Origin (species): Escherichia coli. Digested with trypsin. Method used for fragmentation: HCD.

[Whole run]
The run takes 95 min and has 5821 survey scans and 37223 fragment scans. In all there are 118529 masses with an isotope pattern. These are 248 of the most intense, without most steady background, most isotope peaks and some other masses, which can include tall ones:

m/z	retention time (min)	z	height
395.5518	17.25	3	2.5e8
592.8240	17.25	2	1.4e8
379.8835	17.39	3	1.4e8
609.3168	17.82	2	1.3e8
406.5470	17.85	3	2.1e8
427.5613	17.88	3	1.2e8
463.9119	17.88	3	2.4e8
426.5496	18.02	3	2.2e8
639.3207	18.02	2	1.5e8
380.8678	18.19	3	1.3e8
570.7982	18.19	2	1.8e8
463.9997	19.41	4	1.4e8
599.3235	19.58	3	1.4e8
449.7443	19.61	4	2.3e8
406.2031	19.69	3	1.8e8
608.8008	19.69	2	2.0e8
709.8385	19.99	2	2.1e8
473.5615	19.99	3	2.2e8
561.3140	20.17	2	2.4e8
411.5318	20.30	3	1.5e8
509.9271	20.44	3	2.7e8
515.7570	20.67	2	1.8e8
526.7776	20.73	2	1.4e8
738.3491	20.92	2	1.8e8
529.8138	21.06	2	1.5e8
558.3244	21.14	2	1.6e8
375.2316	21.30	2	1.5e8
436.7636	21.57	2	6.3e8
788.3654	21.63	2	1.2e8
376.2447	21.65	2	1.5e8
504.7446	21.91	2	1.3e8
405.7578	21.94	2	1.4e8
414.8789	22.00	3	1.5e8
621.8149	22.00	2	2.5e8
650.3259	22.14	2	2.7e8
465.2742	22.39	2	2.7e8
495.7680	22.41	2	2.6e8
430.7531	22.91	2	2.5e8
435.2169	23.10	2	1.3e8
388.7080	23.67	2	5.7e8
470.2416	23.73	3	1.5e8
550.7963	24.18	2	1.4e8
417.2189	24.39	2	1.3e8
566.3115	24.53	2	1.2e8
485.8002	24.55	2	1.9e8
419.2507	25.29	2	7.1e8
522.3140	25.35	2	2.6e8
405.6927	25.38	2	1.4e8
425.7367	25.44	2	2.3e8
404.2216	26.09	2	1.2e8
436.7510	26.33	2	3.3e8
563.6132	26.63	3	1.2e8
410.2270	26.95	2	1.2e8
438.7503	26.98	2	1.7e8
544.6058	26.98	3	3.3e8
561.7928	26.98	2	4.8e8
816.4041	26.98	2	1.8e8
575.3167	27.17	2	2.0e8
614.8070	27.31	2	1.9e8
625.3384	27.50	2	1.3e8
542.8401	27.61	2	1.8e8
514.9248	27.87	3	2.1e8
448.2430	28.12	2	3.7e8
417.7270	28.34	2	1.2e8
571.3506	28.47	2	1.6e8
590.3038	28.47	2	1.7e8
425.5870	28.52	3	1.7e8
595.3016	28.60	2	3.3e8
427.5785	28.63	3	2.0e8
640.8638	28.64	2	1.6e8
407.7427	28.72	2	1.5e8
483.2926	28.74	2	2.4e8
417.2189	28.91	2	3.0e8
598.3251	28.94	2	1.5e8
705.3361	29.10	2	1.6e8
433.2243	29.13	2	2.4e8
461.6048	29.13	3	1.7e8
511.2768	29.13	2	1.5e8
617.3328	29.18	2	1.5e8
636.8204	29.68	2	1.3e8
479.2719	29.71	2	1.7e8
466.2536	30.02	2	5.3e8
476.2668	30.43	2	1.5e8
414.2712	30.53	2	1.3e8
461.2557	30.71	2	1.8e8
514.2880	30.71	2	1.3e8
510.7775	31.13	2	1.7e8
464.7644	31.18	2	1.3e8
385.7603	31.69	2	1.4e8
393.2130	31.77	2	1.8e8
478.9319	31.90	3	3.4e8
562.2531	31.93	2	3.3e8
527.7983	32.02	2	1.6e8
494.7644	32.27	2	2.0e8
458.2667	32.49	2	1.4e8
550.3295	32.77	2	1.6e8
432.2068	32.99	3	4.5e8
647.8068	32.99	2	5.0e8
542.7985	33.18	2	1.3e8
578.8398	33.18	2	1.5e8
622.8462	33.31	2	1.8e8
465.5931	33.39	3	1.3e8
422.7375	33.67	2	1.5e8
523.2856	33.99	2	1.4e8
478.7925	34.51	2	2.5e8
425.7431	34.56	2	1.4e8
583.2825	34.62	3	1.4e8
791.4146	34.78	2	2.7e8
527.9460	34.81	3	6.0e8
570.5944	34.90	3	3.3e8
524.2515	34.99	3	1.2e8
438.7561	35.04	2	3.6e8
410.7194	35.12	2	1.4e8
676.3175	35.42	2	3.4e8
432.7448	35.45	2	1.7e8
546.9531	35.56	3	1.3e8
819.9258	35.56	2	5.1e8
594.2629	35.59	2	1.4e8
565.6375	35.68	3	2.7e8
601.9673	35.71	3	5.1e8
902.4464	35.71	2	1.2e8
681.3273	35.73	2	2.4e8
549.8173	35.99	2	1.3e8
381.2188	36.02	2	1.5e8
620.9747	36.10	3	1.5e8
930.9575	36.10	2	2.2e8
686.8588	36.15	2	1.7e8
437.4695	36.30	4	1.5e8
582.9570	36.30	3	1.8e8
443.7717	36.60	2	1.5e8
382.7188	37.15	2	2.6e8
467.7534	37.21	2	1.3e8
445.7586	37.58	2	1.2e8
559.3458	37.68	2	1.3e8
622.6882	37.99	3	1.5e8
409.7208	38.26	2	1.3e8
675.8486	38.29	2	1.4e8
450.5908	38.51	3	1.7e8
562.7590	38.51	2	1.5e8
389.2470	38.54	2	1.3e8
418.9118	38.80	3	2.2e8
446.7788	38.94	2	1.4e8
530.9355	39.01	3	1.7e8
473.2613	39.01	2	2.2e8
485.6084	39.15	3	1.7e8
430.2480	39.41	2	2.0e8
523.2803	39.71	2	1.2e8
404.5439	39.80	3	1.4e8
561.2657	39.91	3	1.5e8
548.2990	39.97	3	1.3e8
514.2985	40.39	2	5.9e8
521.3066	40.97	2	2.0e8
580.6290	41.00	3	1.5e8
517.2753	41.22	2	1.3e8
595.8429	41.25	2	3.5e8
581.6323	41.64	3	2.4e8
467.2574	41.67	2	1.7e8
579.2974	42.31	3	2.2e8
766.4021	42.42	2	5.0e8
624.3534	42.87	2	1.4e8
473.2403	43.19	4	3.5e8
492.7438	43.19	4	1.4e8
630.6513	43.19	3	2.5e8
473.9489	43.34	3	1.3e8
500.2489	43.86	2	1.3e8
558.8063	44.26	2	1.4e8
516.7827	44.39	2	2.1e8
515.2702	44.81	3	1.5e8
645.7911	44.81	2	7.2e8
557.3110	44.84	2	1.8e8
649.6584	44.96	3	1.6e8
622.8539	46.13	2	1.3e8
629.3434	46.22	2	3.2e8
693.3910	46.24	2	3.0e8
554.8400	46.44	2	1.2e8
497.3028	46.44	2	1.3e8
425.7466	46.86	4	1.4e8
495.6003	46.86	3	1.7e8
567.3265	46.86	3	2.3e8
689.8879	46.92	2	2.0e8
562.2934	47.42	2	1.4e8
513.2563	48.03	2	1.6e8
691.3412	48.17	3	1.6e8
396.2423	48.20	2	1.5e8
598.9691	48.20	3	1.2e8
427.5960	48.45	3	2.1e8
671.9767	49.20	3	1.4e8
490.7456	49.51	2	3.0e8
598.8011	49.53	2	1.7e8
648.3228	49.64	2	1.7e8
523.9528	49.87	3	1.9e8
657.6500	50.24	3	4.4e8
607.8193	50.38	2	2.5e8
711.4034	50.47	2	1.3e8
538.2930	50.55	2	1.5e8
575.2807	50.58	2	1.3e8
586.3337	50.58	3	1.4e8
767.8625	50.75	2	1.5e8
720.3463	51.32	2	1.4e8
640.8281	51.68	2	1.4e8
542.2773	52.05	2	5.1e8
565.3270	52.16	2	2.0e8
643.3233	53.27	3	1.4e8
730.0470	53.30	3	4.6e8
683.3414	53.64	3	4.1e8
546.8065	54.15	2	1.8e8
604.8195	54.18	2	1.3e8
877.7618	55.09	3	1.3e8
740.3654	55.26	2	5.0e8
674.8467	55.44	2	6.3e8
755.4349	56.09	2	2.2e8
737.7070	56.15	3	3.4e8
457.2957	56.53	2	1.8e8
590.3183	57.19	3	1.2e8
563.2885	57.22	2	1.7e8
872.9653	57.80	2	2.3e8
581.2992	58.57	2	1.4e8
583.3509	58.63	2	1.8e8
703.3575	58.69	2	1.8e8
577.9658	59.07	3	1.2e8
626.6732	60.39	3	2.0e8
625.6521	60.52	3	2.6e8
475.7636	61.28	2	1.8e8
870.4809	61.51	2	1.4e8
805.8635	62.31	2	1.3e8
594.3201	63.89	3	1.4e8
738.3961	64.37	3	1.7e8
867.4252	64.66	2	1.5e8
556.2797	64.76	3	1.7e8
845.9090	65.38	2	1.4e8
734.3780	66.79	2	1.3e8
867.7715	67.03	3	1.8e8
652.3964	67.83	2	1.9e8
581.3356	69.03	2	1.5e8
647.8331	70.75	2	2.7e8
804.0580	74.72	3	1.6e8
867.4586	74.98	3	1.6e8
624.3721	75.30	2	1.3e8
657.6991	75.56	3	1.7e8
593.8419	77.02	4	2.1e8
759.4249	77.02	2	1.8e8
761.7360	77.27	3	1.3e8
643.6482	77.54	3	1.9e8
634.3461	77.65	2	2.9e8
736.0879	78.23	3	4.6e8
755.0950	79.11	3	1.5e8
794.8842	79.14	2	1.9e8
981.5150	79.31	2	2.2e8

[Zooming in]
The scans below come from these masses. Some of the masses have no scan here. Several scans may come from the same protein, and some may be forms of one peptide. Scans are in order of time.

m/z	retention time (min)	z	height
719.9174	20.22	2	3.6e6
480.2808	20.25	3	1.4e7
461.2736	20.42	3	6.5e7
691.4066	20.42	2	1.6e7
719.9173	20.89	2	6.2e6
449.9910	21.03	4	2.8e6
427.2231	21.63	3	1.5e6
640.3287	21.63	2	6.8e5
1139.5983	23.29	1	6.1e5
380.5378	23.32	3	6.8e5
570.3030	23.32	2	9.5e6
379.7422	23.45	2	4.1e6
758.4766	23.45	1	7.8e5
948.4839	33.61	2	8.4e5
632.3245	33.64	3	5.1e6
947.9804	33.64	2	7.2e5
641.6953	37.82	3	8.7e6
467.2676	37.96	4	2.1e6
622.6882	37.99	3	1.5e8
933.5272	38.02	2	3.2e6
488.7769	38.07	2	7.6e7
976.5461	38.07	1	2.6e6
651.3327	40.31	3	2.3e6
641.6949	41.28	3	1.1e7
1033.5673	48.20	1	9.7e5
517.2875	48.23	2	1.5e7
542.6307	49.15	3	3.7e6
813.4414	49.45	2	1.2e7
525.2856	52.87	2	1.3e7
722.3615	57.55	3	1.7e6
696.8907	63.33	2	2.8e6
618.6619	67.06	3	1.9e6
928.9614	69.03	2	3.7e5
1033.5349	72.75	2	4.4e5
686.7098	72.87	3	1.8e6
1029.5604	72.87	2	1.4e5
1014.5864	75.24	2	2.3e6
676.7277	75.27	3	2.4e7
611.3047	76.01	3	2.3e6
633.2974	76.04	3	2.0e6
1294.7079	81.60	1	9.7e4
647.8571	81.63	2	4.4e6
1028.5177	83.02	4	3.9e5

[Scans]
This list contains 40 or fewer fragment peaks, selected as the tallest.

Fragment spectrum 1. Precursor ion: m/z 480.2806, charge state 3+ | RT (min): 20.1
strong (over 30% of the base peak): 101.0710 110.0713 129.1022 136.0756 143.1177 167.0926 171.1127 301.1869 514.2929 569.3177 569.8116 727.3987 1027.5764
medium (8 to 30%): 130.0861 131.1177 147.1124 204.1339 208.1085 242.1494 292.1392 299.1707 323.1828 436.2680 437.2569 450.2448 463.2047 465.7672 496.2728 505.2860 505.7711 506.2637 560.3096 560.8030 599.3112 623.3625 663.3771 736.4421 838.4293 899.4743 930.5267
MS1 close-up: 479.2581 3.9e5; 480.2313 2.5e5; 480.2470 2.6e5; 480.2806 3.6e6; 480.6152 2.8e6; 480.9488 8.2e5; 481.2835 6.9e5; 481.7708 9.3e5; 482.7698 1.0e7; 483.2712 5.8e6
What it could be: {"IGIQPGHIH[Carbamidomethyl]KPGK": 0.60, "IGIQPGHIHK[Carbamidomethyl]PGK": 0.15}
Localization is not certain.
Fragment matches (top candidate): y1 (147.1124), y2 (204.1339), y3 (301.1869), y5 (623.3625), y6 (736.4421), y7(2+) (437.2569), y8 (930.5267), y8(2+) (465.7672), y9 (1027.5764), y9(2+) (514.2929), y12(2+) (663.3771), b2 (171.1127), y1-H2O (129.1022), y1-NH3 (130.0861), y10-NH3(2+) (569.8116), a2 (143.1177), internal IQ (242.1494), internal PGH (292.1392), internal GIQ (299.1707), internal H[Carbamidomethyl]K (323.1828), internal IH[Carbamidomethyl]K (436.2680), internal PGHIH[Carbamidomethyl]K (727.3987), immonium Q (101.0710), immonium H (110.0713)

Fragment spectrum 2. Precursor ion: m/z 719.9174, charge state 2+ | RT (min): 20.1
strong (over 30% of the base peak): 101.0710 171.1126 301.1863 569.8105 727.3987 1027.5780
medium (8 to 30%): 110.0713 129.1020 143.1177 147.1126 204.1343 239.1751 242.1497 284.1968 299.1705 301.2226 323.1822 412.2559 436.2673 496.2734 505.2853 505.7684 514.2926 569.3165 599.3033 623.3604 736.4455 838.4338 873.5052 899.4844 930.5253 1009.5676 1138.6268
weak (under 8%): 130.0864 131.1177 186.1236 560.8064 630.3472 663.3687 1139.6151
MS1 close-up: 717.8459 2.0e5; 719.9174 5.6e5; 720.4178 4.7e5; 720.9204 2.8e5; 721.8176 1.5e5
What it could be: {"IGIQPGHIH[Carbamidomethyl]KPGK": 0.60, "IGIQPGHIHK[Carbamidomethyl]PGK": 0.15}
Localization is not certain.
Fragment matches (top candidate): y1 (147.1126), y2 (204.1343), y3 (301.1863), y5 (623.3604), y6 (736.4455), y7 (873.5052), y8 (930.5253), y9 (1027.5780), y9(2+) (514.2926), y12(2+) (663.3687), b2 (171.1126), b3 (284.1968), b4 (412.2559), y1-H2O (129.1020), y1-NH3 (130.0864), y2-H2O (186.1236), y10-NH3(2+) (569.8105), a2 (143.1177), internal IQ (242.1497), internal GIQ (299.1705), internal H[Carbamidomethyl]K (323.1822), internal IH[Carbamidomethyl]K (436.2673), internal PGHIH[Carbamidomethyl] (599.3033), internal PGHIH[Carbamidomethyl]K (727.3987), immonium Q (101.0710), immonium H (110.0713)

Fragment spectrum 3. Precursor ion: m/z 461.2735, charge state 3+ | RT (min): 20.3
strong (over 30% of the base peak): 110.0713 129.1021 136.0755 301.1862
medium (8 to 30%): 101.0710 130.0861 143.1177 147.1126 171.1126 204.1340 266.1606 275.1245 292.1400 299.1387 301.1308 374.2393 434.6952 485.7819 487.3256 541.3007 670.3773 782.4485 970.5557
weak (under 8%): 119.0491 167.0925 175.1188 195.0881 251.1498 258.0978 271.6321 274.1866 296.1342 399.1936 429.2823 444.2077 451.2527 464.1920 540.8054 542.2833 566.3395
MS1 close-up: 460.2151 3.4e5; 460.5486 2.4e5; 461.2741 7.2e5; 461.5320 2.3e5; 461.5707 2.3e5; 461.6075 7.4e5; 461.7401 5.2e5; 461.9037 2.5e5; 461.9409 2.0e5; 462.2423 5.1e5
What it could be: {"IGIQPGHIHKPGK": 0.99}
Fragment matches: y1 (147.1126), y2 (204.1340), y3 (301.1862), y4 (429.2823), y9 (970.5557), y9(2+) (485.7819), b2 (171.1126), y1-H2O (129.1021), y1-NH3 (130.0861), y10-NH3(2+) (541.3007), a2 (143.1177), internal GH-CO (167.0925), internal GH (195.0881), internal HI (251.1498), internal HK (266.1606), internal PGH (292.1400), internal PGHIH (542.2833), internal PGHIHK (670.3773), immonium Q (101.0710), immonium H (110.0713)

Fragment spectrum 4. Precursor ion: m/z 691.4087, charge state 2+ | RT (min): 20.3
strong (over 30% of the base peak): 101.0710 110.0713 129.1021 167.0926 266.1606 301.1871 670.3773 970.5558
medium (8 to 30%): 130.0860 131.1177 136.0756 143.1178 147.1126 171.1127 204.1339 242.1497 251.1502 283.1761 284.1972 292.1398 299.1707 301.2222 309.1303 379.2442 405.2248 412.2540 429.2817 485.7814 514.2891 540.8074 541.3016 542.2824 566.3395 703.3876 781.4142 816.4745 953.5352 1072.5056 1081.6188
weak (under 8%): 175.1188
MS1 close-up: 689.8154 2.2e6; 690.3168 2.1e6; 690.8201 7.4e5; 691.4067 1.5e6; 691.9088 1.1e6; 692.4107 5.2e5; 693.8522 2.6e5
Same neutral mass as scan 3, at another charge and at about the same time. Shared peaks include scan 3's b2, y1, y2, y3, y4, y9 and y9(2+).
What it could be: {"IGIQPGHIHKPGK": 0.99}
Fragment matches: y1 (147.1126), y2 (204.1339), y3 (301.1871), y4 (429.2817), y9 (970.5558), y9(2+) (485.7814), b2 (171.1127), b3 (284.1972), b4 (412.2540), b7 (703.3876), b8 (816.4745), b9 (953.5352), b10 (1081.6188), y1-H2O (129.1021), y1-NH3 (130.0860), y3-H2O (283.1761), y10-NH3(2+) (541.3016), a2 (143.1178), internal IQ (242.1497), internal HI (251.1502), internal HK (266.1606), internal PGH (292.1398), internal GIQ (299.1707), internal IHK (379.2442), internal PGHI (405.2248), internal PGHIH (542.2824), internal PGHIHK (670.3773), immonium Q (101.0710), immonium H (110.0713)

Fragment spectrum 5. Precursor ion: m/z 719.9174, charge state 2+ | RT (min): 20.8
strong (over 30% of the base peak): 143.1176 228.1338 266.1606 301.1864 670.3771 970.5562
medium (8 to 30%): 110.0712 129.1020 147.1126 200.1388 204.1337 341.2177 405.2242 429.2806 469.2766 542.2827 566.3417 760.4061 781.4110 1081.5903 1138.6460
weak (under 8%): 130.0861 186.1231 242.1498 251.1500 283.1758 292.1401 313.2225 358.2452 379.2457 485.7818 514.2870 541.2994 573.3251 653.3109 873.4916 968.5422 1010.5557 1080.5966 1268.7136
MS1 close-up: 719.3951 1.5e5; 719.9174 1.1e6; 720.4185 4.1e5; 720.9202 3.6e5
Relative to scan 4, this peptide measures about 57.02 Da heavier. The peaks in common include scan 4's y1, y2, y3, y4, y9 and y9(2+). Shifted by that mass: scan 4's b2 to 228.1338, b3 to 341.2177, b4 to 469.2766, b7 to 760.4061, b8 to 873.4916.
What it could be: {"[Carbamidomethyl]-IGIQPGHIHKPGK": 0.85}
Fragment matches: y1 (147.1126), y2 (204.1337), y3 (301.1864), y4 (429.2806), y5 (566.3417), y9 (970.5562), y9(2+) (485.7818), y12 (1268.7136), b2 (228.1338), b3 (341.2177), b4 (469.2766), b7 (760.4061), b8 (873.4916), b9 (1010.5557), b10 (1138.6460), y1-H2O (129.1020), y1-NH3 (130.0861), y2-H2O (186.1231), y3-H2O (283.1758), y10-NH3 (1081.5903), y10-NH3(2+) (541.2994), a1 (143.1176), a2 (200.1388), a3 (313.2225), internal IQ (242.1498), internal HI (251.1500), internal HK (266.1606), internal PGH (292.1401), internal IHK (379.2457), internal PGHI (405.2242), internal PGHIH (542.2827), internal PGHIHK (670.3771), immonium H (110.0712)

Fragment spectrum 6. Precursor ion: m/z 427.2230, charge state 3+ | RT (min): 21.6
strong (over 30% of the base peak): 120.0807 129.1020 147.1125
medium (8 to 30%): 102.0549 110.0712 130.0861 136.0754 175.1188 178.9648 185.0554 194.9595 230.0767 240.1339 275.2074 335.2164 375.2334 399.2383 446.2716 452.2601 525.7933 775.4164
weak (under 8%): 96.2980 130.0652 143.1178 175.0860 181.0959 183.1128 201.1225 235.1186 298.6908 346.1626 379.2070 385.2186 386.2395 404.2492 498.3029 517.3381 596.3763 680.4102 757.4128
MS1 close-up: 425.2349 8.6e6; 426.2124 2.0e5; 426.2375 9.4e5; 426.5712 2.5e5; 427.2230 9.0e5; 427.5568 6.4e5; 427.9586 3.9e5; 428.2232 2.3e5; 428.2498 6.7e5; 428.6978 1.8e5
What it could be: {"DNFKEELEKK": 0.99}
Fragment matches: y1 (147.1125), y2 (275.2074), y3 (404.2492), y4 (517.3381), y6 (775.4164), y7(2+) (452.2601), y8(2+) (525.7933), b2 (230.0767), y1-H2O (129.1020), y1-NH3 (130.0861), y3-H2O (386.2395), y6-H2O (757.4128), y6-H2O(2+) (379.2070), immonium E (102.0549), immonium F (120.0807)

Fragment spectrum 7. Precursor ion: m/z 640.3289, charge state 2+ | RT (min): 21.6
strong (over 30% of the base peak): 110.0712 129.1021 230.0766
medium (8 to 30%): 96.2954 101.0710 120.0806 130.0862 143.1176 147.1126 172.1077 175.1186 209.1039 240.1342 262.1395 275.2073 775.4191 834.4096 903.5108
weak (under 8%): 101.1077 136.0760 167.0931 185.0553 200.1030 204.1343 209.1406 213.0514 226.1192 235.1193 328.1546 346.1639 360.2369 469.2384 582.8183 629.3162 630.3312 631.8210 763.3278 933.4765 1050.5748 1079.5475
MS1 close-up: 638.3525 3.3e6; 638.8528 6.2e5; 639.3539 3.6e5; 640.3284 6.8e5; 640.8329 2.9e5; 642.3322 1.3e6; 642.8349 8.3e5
Same neutral mass as scan 6, at another charge and at about the same time. Recurring here: that scan's b2, y1, y2 and y6.
What it could be: {"DNFKEELEKK": 0.99}
Fragment matches: y1 (147.1126), y2 (275.2073), y6 (775.4191), y7 (903.5108), y8 (1050.5748), y9(2+) (582.8183), b2 (230.0766), b6 (763.3278), y1-H2O (129.1021), y1-NH3 (130.0862), b2-NH3 (213.0514), precursor-NH3(2+) (631.8210), immonium K (101.1077), immonium F (120.0806)

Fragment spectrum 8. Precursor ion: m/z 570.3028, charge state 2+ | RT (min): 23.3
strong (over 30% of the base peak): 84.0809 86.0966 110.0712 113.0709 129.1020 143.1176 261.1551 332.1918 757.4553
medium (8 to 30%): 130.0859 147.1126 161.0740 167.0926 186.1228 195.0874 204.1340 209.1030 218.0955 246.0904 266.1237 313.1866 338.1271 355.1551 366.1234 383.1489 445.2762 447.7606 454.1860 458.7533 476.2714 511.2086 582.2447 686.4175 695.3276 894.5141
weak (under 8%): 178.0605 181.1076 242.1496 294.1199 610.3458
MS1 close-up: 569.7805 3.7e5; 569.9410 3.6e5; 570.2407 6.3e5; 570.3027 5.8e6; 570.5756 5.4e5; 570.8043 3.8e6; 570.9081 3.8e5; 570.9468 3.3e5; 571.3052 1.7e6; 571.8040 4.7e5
What it could be: {"[Carbamidomethyl]-MGHAGAIIAGGK": 0.90}
Fragment matches: y1 (147.1126), y2 (204.1340), y3 (261.1551), y4 (332.1918), y5 (445.2762), y8 (686.4175), y9 (757.4553), y10 (894.5141), y10(2+) (447.7606), y11(2+) (476.2714), b2 (246.0904), b3 (383.1489), b4 (454.1860), b5 (511.2086), b6 (582.2447), b7 (695.3276), y1-H2O (129.1020), y1-NH3 (130.0859), y2-H2O (186.1228), a1 (161.0740), a2 (218.0955), a3 (355.1551), internal GH-CO (167.0926), internal HA-CO (181.1076), internal GH (195.0874), internal HA (209.1030), internal GAI (242.1496), internal GHA (266.1237), internal AGAI (313.1866), immonium K-NH3 (84.0809), immonium L/I (86.0966), immonium H (110.0712)

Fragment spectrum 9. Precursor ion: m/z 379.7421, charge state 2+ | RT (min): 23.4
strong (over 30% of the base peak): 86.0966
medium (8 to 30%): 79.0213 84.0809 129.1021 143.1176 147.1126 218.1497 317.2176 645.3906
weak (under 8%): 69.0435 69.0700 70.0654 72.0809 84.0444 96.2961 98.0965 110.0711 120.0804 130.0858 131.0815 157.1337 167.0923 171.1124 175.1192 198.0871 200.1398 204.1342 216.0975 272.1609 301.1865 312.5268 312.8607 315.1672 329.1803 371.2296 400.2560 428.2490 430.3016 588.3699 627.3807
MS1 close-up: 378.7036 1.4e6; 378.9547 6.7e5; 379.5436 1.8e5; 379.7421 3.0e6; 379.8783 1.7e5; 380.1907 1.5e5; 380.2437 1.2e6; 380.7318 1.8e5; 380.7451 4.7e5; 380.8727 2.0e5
What it could be: {"LGSAIVAK": 0.99}
Fragment matches: y1 (147.1126), y2 (218.1497), y3 (317.2176), y4 (430.3016), y6 (588.3699), y7 (645.3906), b2 (171.1124), b4 (329.1803), y1-H2O (129.1021), y1-NH3 (130.0858), y2-H2O (200.1398), y7-H2O (627.3807), a2 (143.1176), a4 (301.1865), precursor-NH3(2+) (371.2296), internal GSA-H2O (198.0871), internal GSA (216.0975), internal SAI (272.1609), immonium V (72.0809), immonium K-NH3 (84.0809), immonium L/I (86.0966)

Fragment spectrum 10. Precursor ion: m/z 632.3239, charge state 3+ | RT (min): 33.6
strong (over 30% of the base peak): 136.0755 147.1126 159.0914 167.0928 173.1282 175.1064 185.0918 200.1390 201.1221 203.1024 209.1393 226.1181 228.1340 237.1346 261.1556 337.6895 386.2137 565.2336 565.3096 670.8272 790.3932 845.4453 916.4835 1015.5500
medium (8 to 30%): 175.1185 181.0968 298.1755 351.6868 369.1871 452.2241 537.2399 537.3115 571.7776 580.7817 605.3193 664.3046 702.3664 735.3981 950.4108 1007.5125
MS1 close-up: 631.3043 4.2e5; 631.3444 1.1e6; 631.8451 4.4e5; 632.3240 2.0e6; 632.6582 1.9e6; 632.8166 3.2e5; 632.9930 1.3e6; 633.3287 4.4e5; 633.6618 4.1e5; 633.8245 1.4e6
What it could be: {"HVSQLHWGGGTPTYLNK": 0.99}
Fragment matches: y1 (147.1126), y2 (261.1556), y6 (735.3981), y10 (1007.5125), b2 (237.1346), b4 (452.2241), b5 (565.3096), b6 (702.3664), b6(2+) (351.6868), b11(2+) (580.7817), b11-H2O(2+) (571.7776), b13-H2O(2+) (670.8272), a2 (209.1393), a5 (537.3115), internal LN-CO (200.1390), internal LN (228.1340), immonium Y (136.0755), immonium W (159.0914)

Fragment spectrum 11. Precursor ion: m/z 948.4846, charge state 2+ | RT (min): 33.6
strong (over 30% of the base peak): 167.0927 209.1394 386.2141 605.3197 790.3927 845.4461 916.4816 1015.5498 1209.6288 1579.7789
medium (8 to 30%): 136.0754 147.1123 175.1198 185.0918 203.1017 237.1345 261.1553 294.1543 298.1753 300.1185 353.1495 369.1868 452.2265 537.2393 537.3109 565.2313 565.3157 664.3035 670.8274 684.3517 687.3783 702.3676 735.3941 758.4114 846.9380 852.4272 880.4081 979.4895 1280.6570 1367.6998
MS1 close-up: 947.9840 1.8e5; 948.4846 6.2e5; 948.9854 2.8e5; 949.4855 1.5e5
What it could be: {"HVSQLHWGGGTPTYLNK isolated at M+1": 0.99}
Fragment matches: y1 (147.1123), y2 (261.1553), y4 (537.3109), y6 (735.3941), b2 (237.1345), b4 (452.2265), b5 (565.3157), b6 (702.3676), b6-H2O (684.3517), b13-H2O(2+) (670.8274), a2 (209.1394), immonium Y (136.0754)

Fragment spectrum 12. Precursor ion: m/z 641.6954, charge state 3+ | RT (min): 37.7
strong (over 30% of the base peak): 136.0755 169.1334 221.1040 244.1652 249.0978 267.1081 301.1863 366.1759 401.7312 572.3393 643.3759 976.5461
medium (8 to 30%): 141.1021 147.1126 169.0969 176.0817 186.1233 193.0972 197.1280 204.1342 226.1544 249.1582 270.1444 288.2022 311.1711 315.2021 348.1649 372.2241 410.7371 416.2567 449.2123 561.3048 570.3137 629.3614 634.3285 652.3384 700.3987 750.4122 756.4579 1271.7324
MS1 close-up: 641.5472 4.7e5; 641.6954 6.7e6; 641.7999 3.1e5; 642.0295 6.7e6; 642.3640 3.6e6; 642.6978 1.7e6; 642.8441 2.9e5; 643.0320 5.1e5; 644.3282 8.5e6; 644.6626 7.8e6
What it could be: {"EHVTK[Carbamidomethyl]PVVGYIAGVTAPK": 0.75}
Fragment matches: y1 (147.1126), y2 (244.1652), y3 (315.2021), y6 (572.3393), y7 (643.3759), y8 (756.4579), y10 (976.5461), y13 (1271.7324), b2 (267.1081), b3 (366.1759), b5 (652.3384), y2-H2O (226.1544), y5-H2O(2+) (249.1582), b2-H2O (249.0978), b3-H2O (348.1649), b4-H2O (449.2123), b5-H2O (634.3285), internal AP-CO (141.1021), internal AP (169.0969), internal PV-CO (169.1334), internal PV (197.1280), internal TAP (270.1444), internal PVVGYI (629.3614), immonium Y (136.0755)

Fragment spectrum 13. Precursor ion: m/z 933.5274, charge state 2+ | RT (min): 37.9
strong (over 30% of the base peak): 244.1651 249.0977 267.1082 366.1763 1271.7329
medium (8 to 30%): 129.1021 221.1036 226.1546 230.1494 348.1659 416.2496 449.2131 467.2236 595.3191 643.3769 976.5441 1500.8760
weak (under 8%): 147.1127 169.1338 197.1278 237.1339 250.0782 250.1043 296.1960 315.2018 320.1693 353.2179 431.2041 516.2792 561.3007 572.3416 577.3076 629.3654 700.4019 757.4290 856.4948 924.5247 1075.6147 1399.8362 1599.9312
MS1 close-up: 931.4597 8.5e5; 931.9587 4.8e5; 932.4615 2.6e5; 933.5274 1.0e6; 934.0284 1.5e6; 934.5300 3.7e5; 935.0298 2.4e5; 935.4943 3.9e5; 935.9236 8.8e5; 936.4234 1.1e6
What it could be: {"EHVTKPVVGYIAGVTAPK": 0.99}
Fragment matches: y1 (147.1127), y2 (244.1651), y3 (315.2018), y4 (416.2496), y6 (572.3416), y7 (643.3769), y10 (976.5441), y11 (1075.6147), y13 (1271.7329), y14 (1399.8362), y15 (1500.8760), y16 (1599.9312), b2 (267.1082), b3 (366.1763), b4 (467.2236), b5 (595.3191), y1-H2O (129.1021), y2-H2O (226.1546), b2-H2O (249.0977), b3-H2O (348.1659), b4-H2O (449.2131), b5-H2O (577.3076), precursor-H2O(2+) (924.5247), internal PV-CO (169.1338), internal PV (197.1278), internal TK (230.1494), internal HV (237.1339), internal PVV (296.1960), internal PVVG (353.2179), internal PVVGY (516.2792), internal PVVGYI (629.3654)

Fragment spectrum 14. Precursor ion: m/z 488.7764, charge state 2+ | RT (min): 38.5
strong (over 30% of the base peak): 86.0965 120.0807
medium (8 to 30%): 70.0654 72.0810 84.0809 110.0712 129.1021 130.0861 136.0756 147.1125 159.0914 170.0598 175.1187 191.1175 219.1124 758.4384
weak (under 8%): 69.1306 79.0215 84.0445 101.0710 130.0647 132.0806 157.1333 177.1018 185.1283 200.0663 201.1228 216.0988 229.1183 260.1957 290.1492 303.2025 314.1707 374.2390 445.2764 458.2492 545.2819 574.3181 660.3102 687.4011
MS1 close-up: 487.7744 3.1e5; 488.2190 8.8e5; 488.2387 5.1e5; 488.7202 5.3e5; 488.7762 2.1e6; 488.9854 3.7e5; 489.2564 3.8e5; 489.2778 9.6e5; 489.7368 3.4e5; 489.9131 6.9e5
What it could be: {"FAALEAAGVK": 0.99}
Fragment matches: y1 (147.1125), y3 (303.2025), y4 (374.2390), y5 (445.2764), y6 (574.3181), y7 (687.4011), y8 (758.4384), b2 (219.1124), b3 (290.1492), y1-H2O (129.1021), y1-NH3 (130.0861), a2 (191.1175), internal AL-CO (157.1333), internal AL (185.1283), internal ALE (314.1707), immonium V (72.0810), immonium E-H2O (84.0445), immonium K-NH3 (84.0809), immonium L/I (86.0965), immonium F (120.0807)

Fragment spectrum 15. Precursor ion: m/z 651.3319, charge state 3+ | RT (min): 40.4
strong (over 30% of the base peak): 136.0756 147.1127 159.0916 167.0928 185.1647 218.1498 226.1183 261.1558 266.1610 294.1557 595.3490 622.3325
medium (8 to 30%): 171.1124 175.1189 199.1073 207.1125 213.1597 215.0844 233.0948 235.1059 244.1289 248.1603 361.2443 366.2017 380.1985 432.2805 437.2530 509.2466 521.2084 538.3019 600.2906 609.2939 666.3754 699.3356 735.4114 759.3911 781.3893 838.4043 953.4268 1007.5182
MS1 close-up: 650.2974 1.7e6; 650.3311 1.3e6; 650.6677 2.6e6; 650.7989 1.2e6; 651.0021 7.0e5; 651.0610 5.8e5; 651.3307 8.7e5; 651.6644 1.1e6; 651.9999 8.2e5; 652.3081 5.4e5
What it could be: {"H[Carbamidomethyl]VSQLHWGGGTPTYLNK": 0.35, "[Carbamidomethyl]-HVSQLHWGGGTPTYLNK": 0.35}
Localization is not certain.
Fragment matches (top candidate): y1 (147.1127), y2 (261.1558), y10 (1007.5182), b2 (294.1557), b4 (509.2466), b5 (622.3325), b6 (759.3911), b6(2+) (380.1985), b11(2+) (609.2939), y2-NH3 (244.1289), b11-H2O(2+) (600.2906), b13-H2O(2+) (699.3356), a1 (167.0928), a2 (266.1610), internal TP-CO (171.1124), internal TP (199.1073), immonium Y (136.0756), immonium W (159.0916)

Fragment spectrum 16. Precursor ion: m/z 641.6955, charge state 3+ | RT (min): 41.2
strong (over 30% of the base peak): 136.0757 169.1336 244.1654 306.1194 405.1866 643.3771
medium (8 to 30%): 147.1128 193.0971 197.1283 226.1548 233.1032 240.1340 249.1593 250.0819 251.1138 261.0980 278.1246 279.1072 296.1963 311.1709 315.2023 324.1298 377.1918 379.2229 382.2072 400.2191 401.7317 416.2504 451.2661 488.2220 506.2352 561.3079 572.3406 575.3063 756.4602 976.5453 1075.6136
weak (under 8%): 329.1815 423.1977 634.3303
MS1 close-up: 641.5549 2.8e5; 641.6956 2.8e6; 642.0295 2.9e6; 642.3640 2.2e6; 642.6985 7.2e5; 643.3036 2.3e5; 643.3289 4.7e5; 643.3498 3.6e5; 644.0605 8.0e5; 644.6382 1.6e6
What it could be: {"[Carbamidomethyl]-EHVTKPVVGYIAGVTAPK": 0.45, "EH[Carbamidomethyl]VTKPVVGYIAGVTAPK": 0.25}
Localization is not certain.
Fragment matches (top candidate): y1 (147.1128), y2 (244.1654), y3 (315.2023), y4 (416.2504), y6 (572.3406), y7 (643.3771), y8 (756.4602), y10 (976.5453), y11 (1075.6136), b2 (324.1298), b3 (423.1977), y2-H2O (226.1548), y5-H2O(2+) (249.1593), b2-H2O (306.1194), b3-H2O (405.1866), b4-H2O (506.2352), b5-H2O (634.3303), b10-H2O(2+) (575.3063), internal PV-CO (169.1336), internal PV (197.1283), internal PVV (296.1963), internal AGVT (329.1815), immonium Y (136.0757)

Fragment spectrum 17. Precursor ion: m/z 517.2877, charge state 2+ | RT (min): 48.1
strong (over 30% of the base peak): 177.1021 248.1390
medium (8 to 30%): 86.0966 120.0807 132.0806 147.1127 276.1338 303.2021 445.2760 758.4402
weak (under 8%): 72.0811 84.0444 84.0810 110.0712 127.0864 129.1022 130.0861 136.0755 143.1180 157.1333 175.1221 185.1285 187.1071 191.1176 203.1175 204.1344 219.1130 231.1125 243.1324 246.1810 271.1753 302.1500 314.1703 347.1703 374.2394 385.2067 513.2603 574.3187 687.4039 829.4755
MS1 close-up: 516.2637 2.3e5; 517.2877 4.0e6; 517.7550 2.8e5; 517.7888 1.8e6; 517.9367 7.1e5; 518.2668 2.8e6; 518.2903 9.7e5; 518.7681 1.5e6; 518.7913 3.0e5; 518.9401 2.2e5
Against scan 14, the neutral mass is about 57.02 Da heavier. Shared peaks include scan 14's y1, y3, y4, y5, y6, y7 and y8. Shifted by that mass: that scan's b2 to 276.1338, b3 to 347.1703.
What it could be: {"[Carbamidomethyl]-FAALEAAGVK": 0.85}
Fragment matches: y1 (147.1127), y2 (246.1810), y3 (303.2021), y4 (374.2394), y5 (445.2760), y6 (574.3187), y7 (687.4039), y8 (758.4402), y9 (829.4755), b2 (276.1338), b3 (347.1703), y1-H2O (129.1022), y1-NH3 (130.0861), a1 (177.1021), a2 (248.1390), internal AL-CO (157.1333), internal AL (185.1285), internal LE (243.1324), internal ALE (314.1703), internal AALE (385.2067), immonium V (72.0811), immonium E-H2O (84.0444), immonium K-NH3 (84.0810), immonium L/I (86.0966), immonium F (120.0807)

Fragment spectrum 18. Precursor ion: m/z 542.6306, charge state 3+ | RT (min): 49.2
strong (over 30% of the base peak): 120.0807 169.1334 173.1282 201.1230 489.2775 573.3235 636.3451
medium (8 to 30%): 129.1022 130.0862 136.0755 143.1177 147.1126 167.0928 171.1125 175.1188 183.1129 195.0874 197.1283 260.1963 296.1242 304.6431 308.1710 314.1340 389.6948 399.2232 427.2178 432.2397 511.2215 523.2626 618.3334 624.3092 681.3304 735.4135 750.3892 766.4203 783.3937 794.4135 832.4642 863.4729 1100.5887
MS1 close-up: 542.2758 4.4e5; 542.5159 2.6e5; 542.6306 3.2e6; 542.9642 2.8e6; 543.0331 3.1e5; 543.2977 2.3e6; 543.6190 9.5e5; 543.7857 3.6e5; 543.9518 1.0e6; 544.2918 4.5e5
What it could be: {"[Carbamidomethyl]-GGTTHLGLPVFNTVR": 0.40, "GGTTH[Carbamidomethyl]LGLPVFNTVR": 0.30}
Localization is not certain.
Fragment matches (top candidate): y1 (175.1188), y4 (489.2775), y5 (636.3451), y6 (735.4135), y7 (832.4642), b5 (511.2215), b6 (624.3092), b7 (681.3304), b8 (794.4135), y5-H2O (618.3334), a8 (766.4203), internal HLG (308.1710), immonium F (120.0807)

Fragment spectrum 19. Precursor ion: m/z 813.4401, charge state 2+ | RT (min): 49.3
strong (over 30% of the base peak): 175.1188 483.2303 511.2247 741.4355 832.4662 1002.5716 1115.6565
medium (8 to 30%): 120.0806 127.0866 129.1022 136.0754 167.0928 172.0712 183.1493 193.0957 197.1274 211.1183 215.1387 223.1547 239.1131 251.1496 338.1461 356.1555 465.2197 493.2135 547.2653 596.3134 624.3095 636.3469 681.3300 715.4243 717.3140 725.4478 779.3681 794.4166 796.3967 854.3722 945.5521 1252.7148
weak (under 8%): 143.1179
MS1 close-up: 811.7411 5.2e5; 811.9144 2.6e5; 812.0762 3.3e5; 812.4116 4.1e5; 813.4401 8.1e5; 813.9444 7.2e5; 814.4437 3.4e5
What it could be: {"[Carbamidomethyl]-GGTTHLGLPVFNTVR": 0.70}
Fragment matches: y1 (175.1188), y5 (636.3469), y7 (832.4662), y8 (945.5521), y9 (1002.5716), y10 (1115.6565), y11 (1252.7148), b2 (172.0712), b5 (511.2247), b6 (624.3095), b7 (681.3300), b8 (794.4166), b4-H2O (356.1555), b5-H2O (493.2135), a5 (483.2303), a6 (596.3134), internal PV (197.1274), internal TH-CO (211.1183), internal HL-CO (223.1547), internal TH (239.1131), internal HL (251.1496), immonium F (120.0806)

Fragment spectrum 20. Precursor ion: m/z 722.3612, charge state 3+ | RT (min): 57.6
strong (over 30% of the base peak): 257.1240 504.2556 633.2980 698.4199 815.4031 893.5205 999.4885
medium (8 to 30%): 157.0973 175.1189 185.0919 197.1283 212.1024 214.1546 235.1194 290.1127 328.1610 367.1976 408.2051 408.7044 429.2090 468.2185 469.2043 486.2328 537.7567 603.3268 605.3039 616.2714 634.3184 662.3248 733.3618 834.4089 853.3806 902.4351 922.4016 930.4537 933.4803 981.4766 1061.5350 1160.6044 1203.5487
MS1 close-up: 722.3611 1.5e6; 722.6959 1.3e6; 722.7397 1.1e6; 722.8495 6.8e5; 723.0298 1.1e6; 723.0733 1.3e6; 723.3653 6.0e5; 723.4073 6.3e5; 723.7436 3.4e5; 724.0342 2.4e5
What it could be: {"[Carbamidomethyl]-AQATGFYGSLLPSPDVHGYK": 0.75}
Fragment matches: y3 (367.1976), y4 (504.2556), y5 (603.3268), y7 (815.4031), y7(2+) (408.2051), y8 (902.4351), y9 (999.4885), b2 (257.1240), b3 (328.1610), b4 (429.2090), b5 (486.2328), b6 (633.2980), b8 (853.3806), y9-H2O (981.4766), b5-H2O (468.2185), b5-NH3 (469.2043), b6-NH3 (616.2714), b9-H2O (922.4016), a6 (605.3039), internal PS-CO (157.0973), internal PS (185.0919)

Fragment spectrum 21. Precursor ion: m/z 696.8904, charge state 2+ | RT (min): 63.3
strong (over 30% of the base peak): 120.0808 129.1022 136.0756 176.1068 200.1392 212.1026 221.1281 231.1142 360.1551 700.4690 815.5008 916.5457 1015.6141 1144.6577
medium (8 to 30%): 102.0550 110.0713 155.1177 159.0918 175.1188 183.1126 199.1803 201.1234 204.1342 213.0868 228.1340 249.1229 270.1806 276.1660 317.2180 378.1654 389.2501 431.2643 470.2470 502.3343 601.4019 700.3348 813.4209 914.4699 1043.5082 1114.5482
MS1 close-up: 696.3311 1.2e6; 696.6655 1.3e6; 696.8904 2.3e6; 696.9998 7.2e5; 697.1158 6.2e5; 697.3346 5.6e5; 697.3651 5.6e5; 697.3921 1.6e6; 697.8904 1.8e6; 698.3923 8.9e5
What it could be: {"FTEVTDVVLITR": 0.99}
Fragment matches: y1 (175.1188), y2 (276.1660), y3 (389.2501), y4 (502.3343), y5 (601.4019), y6 (700.4690), y7 (815.5008), y8 (916.5457), y9 (1015.6141), y10 (1144.6577), b2 (249.1229), b3 (378.1654), b2-H2O (231.1142), b3-H2O (360.1551), a2 (221.1281), internal VT-H2O (183.1126), internal VT (201.1234), immonium E (102.0550), immonium F (120.0808)

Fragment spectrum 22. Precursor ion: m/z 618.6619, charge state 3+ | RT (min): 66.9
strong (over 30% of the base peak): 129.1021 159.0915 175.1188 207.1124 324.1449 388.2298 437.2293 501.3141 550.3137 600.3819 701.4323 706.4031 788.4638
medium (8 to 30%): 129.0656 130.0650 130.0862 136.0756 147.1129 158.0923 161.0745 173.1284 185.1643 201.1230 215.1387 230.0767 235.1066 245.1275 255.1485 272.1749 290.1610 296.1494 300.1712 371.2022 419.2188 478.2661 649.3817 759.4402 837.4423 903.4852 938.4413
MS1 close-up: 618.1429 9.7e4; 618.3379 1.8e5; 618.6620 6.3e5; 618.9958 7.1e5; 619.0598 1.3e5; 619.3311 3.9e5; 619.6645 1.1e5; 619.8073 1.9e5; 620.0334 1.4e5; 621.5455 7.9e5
What it could be: {"HWLIVGMNDSTVLGGVR": 0.99}
Fragment matches: y1 (175.1188), y4 (388.2298), y5 (501.3141), y6 (600.3819), y7 (701.4323), y8 (788.4638), y9 (903.4852), b2 (324.1449), b3 (437.2293), b4 (550.3137), b5 (649.3817), b6 (706.4031), b7 (837.4423), y1-NH3 (158.0923), y4-NH3 (371.2022), a2 (296.1494), internal TV-CO (173.1284), internal TV (201.1230), internal ND (230.0767), internal WL-CO (272.1749), internal WL (300.1712), immonium W (159.0915)

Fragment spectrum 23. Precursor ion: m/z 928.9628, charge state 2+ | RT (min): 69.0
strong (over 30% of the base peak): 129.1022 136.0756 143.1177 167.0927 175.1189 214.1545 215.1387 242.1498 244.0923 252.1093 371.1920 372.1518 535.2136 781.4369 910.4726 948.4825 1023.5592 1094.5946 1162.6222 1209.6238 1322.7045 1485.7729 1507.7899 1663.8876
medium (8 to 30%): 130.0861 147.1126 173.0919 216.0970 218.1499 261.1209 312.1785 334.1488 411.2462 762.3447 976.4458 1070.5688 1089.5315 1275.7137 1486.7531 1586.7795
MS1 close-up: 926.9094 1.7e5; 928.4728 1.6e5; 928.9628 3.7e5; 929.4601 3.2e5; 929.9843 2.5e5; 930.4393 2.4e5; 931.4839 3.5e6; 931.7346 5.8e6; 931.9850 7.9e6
What it could be: {"[Carbamidomethyl]-ADQYLDALEQEIVHR": 0.70}
Fragment matches: y1 (175.1189), y2 (312.1785), y3 (411.2462), y6 (781.4369), y7 (910.4726), y8 (1023.5592), y9 (1094.5946), y10 (1209.6238), y11 (1322.7045), y12 (1485.7729), b2 (244.0923), b3 (372.1518), b4 (535.2136), a2 (216.0970), internal LEQ (371.1920), immonium Y (136.0756)

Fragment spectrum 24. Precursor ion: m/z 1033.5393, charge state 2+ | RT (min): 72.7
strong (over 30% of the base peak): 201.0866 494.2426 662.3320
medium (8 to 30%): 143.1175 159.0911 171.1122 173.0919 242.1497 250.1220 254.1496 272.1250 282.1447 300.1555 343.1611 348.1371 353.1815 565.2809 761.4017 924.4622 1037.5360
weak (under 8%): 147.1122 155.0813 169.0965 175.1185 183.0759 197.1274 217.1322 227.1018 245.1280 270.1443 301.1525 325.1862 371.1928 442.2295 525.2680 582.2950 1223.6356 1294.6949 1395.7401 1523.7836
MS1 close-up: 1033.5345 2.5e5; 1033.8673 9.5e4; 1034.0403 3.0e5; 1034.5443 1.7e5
What it could be: {"EAVAATGATASVIYVPAPFCK": 0.99}
Fragment matches: y1 (147.1122), y2 (250.1220), y4 (494.2426), y5 (565.2809), y6 (662.3320), y7 (761.4017), y8 (924.4622), y11 (1223.6356), y12 (1294.6949), y13 (1395.7401), y15 (1523.7836), b2 (201.0866), b3 (300.1555), b4 (371.1928), b5 (442.2295), b2-H2O (183.0759), b3-H2O (282.1447), b4-H2O (353.1815), b6-H2O (525.2680), b7-H2O (582.2950), a2 (173.0919), internal AV-CO (143.1175), internal PA (169.0965), internal AV (171.1122), internal VP (197.1274), internal PF-CO (217.1322), internal AVA (242.1497), internal PF (245.1280), internal AATG (301.1525), internal PFC (348.1371)

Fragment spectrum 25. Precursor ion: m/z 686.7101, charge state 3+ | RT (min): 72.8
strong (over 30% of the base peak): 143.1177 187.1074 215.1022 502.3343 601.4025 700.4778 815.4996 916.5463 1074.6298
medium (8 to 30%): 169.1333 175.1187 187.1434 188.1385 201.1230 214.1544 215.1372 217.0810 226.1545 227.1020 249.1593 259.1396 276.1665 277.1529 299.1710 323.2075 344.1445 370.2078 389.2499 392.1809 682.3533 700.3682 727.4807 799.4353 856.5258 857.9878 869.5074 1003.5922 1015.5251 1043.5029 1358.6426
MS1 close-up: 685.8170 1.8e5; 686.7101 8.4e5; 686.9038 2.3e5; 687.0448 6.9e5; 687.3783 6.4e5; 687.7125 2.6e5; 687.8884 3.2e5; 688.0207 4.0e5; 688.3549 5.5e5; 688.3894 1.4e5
Compared with scan 21, the neutral mass is about 665.34 Da heavier. Shared peaks include scan 21's y1, y2, y3, y4, y5, y6, y7 and y8. Shifted by that mass: scan 21's b3 to 1043.5029 (b9 here).
What it could be: {"DVEPPKFTEVTDVVLITR": 0.99}
Fragment matches: y1 (175.1187), y2 (276.1665), y3 (389.2499), y4 (502.3343), y5 (601.4025), y6 (700.4778), y7 (815.4996), y8 (916.5463), y15(2+) (857.9878), b2 (215.1022), b3 (344.1445), b9 (1043.5029), b12 (1358.6426), y2-NH3 (259.1396), a2 (187.1074), internal IT-CO (187.1434), internal VT (201.1230), internal IT (215.1372), internal TD (217.0810), internal PK (226.1545), internal EP (227.1020), internal PPK (323.2075), internal PPKFTE (700.3682)

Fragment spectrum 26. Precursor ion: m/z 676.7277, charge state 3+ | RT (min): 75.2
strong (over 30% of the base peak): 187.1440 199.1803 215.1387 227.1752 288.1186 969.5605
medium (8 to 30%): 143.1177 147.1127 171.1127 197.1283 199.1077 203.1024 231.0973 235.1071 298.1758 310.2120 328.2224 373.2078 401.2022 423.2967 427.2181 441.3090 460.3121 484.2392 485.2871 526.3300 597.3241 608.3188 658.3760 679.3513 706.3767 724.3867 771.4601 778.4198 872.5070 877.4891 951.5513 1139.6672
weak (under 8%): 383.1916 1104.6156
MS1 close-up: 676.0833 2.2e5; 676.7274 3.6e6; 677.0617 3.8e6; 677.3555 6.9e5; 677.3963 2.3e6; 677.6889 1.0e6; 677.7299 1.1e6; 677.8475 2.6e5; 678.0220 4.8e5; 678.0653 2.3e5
What it could be: unassigned

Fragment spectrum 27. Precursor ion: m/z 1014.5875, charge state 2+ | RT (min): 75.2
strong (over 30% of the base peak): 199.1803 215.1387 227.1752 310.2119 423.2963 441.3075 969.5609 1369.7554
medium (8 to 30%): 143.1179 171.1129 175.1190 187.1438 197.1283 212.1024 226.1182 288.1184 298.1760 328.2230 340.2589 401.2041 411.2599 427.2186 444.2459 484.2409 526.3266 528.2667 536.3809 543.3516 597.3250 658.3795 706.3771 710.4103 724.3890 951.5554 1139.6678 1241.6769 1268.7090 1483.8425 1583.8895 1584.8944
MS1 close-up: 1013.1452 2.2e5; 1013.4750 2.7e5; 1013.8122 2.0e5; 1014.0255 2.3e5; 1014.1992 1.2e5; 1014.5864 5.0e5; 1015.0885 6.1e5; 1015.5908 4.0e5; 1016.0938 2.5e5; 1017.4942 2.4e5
What it could be: no reliable match

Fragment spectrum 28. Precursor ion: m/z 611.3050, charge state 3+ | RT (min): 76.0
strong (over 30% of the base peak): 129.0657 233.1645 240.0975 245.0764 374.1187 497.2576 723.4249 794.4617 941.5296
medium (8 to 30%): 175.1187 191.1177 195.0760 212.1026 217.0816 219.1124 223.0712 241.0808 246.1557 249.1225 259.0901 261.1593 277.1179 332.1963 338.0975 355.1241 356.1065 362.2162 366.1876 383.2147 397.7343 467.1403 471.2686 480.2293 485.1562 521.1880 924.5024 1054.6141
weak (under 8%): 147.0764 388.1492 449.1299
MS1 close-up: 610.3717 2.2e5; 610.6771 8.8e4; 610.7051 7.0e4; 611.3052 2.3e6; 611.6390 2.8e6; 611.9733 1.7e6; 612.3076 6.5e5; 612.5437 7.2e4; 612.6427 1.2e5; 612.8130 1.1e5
What it could be: {"EQDEEFIFALLNHAR": 0.99}
Fragment matches: y1 (175.1187), y2 (246.1557), y3 (383.2147), y4 (497.2576), y6 (723.4249), y6(2+) (362.2162), y7 (794.4617), y7(2+) (397.7343), y8 (941.5296), y8(2+) (471.2686), y9 (1054.6141), y3-NH3 (366.1876), y4-NH3 (480.2293), y8-NH3 (924.5024), b2-H2O (240.0975), b2-NH3 (241.0808), b3-H2O (355.1241), b3-NH3 (356.1065), internal FA-CO (191.1177), internal DE-CO (217.0816), internal FA (219.1124), internal FI-CO (233.1645), internal DE (245.0764), internal EF-CO (249.1225), internal EE (259.0901), internal FI (261.1593), internal EF (277.1179), internal IFA (332.1963), internal DEE (374.1187), internal DEEF (521.1880)

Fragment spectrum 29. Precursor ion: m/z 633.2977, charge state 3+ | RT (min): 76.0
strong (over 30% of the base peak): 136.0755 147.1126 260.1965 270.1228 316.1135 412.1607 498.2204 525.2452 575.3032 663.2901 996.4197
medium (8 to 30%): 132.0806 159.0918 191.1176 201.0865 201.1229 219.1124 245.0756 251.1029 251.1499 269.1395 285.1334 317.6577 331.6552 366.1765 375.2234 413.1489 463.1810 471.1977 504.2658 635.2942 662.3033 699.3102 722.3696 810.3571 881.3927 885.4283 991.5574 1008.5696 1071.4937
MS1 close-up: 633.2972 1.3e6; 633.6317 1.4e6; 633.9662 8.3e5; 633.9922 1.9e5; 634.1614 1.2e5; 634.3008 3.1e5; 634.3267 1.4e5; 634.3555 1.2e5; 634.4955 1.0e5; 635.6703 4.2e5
What it could be: {"QWDLHFADYFAEDLK": 0.99}
Fragment matches: y1 (147.1126), y2 (260.1965), y3 (375.2234), y4 (504.2658), y5 (575.3032), y6 (722.3696), y7 (885.4283), y9 (1071.4937), b3-H2O (412.1607), b3-NH3 (413.1489), b4-H2O (525.2452), b5-NH3 (663.2901), b5-H2O(2+) (331.6552), b6-NH3 (810.3571), b7-NH3 (881.3927), b8-NH3 (996.4197), b8-H2O(2+) (498.2204), internal FA-CO (191.1176), internal AE (201.0865), internal FA (219.1124), internal ED (245.0756), internal LH (251.1499), internal HF (285.1334), internal AED (316.1135), internal DLH (366.1765), internal FAED (463.1810), internal HFAD (471.1977), immonium Y (136.0755), immonium W (159.0918)

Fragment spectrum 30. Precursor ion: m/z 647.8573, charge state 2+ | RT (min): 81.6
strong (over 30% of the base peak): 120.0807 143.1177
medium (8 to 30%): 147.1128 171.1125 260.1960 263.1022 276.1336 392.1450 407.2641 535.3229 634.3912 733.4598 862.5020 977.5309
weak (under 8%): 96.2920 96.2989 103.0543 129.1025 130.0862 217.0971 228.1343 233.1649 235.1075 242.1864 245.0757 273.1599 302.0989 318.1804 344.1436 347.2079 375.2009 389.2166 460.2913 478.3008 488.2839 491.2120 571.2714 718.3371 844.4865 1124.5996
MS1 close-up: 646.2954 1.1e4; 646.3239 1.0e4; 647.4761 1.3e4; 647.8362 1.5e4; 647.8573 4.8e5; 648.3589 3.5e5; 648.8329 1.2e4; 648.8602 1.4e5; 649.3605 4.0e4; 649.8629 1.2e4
What it could be: {"GLFDEVVGAFLK": 0.99}
Fragment matches: y1 (147.1128), y2 (260.1960), y3 (407.2641), y4 (478.3008), y5 (535.3229), y6 (634.3912), y7 (733.4598), y8 (862.5020), y9 (977.5309), y10 (1124.5996), b2 (171.1125), b3 (318.1804), y1-H2O (129.1025), y1-NH3 (130.0862), y2-H2O (242.1864), y4-H2O (460.2913), y8-H2O (844.4865), a2 (143.1177), internal VGA (228.1343), internal FD-CO (235.1075), internal DE (245.0757), internal FD (263.1022), internal GAF (276.1336), internal DEV (344.1436), internal VGAF (375.2009), internal GAFL (389.2166), internal FDE (392.1450), internal FDEV (491.2120), immonium F (120.0807)

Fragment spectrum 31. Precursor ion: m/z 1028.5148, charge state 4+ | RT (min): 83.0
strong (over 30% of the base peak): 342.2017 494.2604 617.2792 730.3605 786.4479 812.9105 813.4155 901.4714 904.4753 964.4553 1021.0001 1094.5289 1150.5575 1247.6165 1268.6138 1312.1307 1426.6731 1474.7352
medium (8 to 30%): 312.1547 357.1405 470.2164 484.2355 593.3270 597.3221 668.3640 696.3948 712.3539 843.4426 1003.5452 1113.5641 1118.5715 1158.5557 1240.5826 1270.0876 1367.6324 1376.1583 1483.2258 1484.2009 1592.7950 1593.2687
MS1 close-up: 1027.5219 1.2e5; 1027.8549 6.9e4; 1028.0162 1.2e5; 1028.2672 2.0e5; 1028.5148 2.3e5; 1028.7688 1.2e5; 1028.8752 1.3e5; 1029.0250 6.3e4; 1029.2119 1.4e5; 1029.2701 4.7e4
What it could be: {"LDILQETIAFLTQSGYQFIGMDHFARPDDELAVAQR isolated at M+2": 0.55, "LDILQ[Deamidated]ETIAFLTQSGYQFIGMDHFARPDDELAVAQR isolated at M+1": 0.30}
Either deamidation, or the instrument picked a heavier isotope.
Fragment matches (top candidate): y7 (786.4479), y8 (901.4714), y10 (1113.5641), y14(2+) (812.9105), y17(2+) (964.4553), y18(2+) (1021.0001), y19(2+) (1094.5289), y20(2+) (1158.5557), y22(2+) (1268.6138), y23(2+) (1312.1307), y24(2+) (1376.1583), y25(2+) (1426.6731), y26(2+) (1483.2258), b3 (342.2017), y24-NH3(2+) (1367.6324), y14(2+) M+1 (813.4155)

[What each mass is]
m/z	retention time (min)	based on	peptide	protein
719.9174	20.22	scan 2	IGIQPGHIH[Carbamidomethyl]KPGK (uncertain)	sucD, if the peptide is right
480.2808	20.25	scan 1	IGIQPGHIH[Carbamidomethyl]KPGK (uncertain)	sucD, if the peptide is right
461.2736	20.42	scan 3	IGIQPGHIHKPGK	sucD
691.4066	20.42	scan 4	IGIQPGHIHKPGK	sucD
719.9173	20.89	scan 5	[Carbamidomethyl]-IGIQPGHIHKPGK	sucD
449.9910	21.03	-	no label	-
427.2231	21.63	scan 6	DNFKEELEKK	araF
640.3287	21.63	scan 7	DNFKEELEKK	araF
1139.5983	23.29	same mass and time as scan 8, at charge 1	[Carbamidomethyl]-MGHAGAIIAGGK	sucD
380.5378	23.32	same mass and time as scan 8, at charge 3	[Carbamidomethyl]-MGHAGAIIAGGK	sucD
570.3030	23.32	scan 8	[Carbamidomethyl]-MGHAGAIIAGGK	sucD
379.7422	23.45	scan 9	LGSAIVAK	araF
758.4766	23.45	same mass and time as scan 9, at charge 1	LGSAIVAK	araF
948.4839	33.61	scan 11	HVSQLHWGGGTPTYLNK isolated at M+1	hemN
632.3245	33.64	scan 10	HVSQLHWGGGTPTYLNK	hemN
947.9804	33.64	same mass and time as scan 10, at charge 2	HVSQLHWGGGTPTYLNK	hemN
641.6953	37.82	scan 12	EHVTK[Carbamidomethyl]PVVGYIAGVTAPK (uncertain)	sucD, if the peptide is right
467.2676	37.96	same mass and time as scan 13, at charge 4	EHVTKPVVGYIAGVTAPK	sucD
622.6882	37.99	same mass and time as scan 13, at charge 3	EHVTKPVVGYIAGVTAPK	sucD
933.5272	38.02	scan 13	EHVTKPVVGYIAGVTAPK	sucD
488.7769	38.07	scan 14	FAALEAAGVK	sucD
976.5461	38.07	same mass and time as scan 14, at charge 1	FAALEAAGVK	sucD
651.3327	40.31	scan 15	H[Carbamidomethyl]VSQLHWGGGTPTYLNK (only a guess)	hemN, if the peptide is right
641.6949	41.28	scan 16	[Carbamidomethyl]-EHVTKPVVGYIAGVTAPK (only a guess)	sucD, if the peptide is right
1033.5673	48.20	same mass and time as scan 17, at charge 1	[Carbamidomethyl]-FAALEAAGVK	sucD
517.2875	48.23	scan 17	[Carbamidomethyl]-FAALEAAGVK	sucD
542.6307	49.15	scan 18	[Carbamidomethyl]-GGTTHLGLPVFNTVR (only a guess)	sucD, if the peptide is right
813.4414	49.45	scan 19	[Carbamidomethyl]-GGTTHLGLPVFNTVR (uncertain)	sucD, if the peptide is right
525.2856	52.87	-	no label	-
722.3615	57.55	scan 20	[Carbamidomethyl]-AQATGFYGSLLPSPDVHGYK (uncertain)	araF, if the peptide is right
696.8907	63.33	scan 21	FTEVTDVVLITR	araF
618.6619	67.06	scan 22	HWLIVGMNDSTVLGGVR	araF
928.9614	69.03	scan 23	[Carbamidomethyl]-ADQYLDALEQEIVHR (uncertain)	hemN, if the peptide is right
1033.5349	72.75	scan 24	EAVAATGATASVIYVPAPFCK	sucD
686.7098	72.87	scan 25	DVEPPKFTEVTDVVLITR	araF
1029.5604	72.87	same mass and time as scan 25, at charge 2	DVEPPKFTEVTDVVLITR	araF
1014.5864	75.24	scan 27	no label	-
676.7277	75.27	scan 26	no label	-
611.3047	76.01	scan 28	EQDEEFIFALLNHAR	hemN
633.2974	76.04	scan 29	QWDLHFADYFAEDLK	hemN
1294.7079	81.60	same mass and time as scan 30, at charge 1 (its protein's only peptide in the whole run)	GLFDEVVGAFLK	yidB (rests on one peptide)
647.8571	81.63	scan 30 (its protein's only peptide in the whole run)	GLFDEVVGAFLK	yidB (rests on one peptide)
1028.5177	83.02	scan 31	LDILQETIAFLTQSGYQFIGMDHFARPDDELAVAQR isolated at M+2 (uncertain)	hemN

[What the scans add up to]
- Scans 3, 4, 5, 8, 13, 14, 17 and 24: 5 peptides of Succinate--CoA ligase [ADP-forming] subunit alpha (sucD, P0AGF1). These scans cover residues 59-79, 135-147, 224-241, 245-256 and 263-272 of its 289 residues. Scans 1, 2, 12, 16, 18 and 19 may belong here too.
- Scans 6, 7, 9, 21, 22 and 25: 5 peptides of L-arabinose-binding periplasmic protein (araF, P02924). These scans cover residues 93-100, 221-237 and 297-324 of its 329 residues. Scan 20 may belong here too.
- Scans 10, 11, 28, 29 and 31: 4 peptides of Oxygen-independent coproporphyrinogen III oxidase (hemN, P32131). These scans cover residues 104-120, 185-199, 267-302 and 391-405 of its 457 residues. Scans 15 and 23 may belong here too.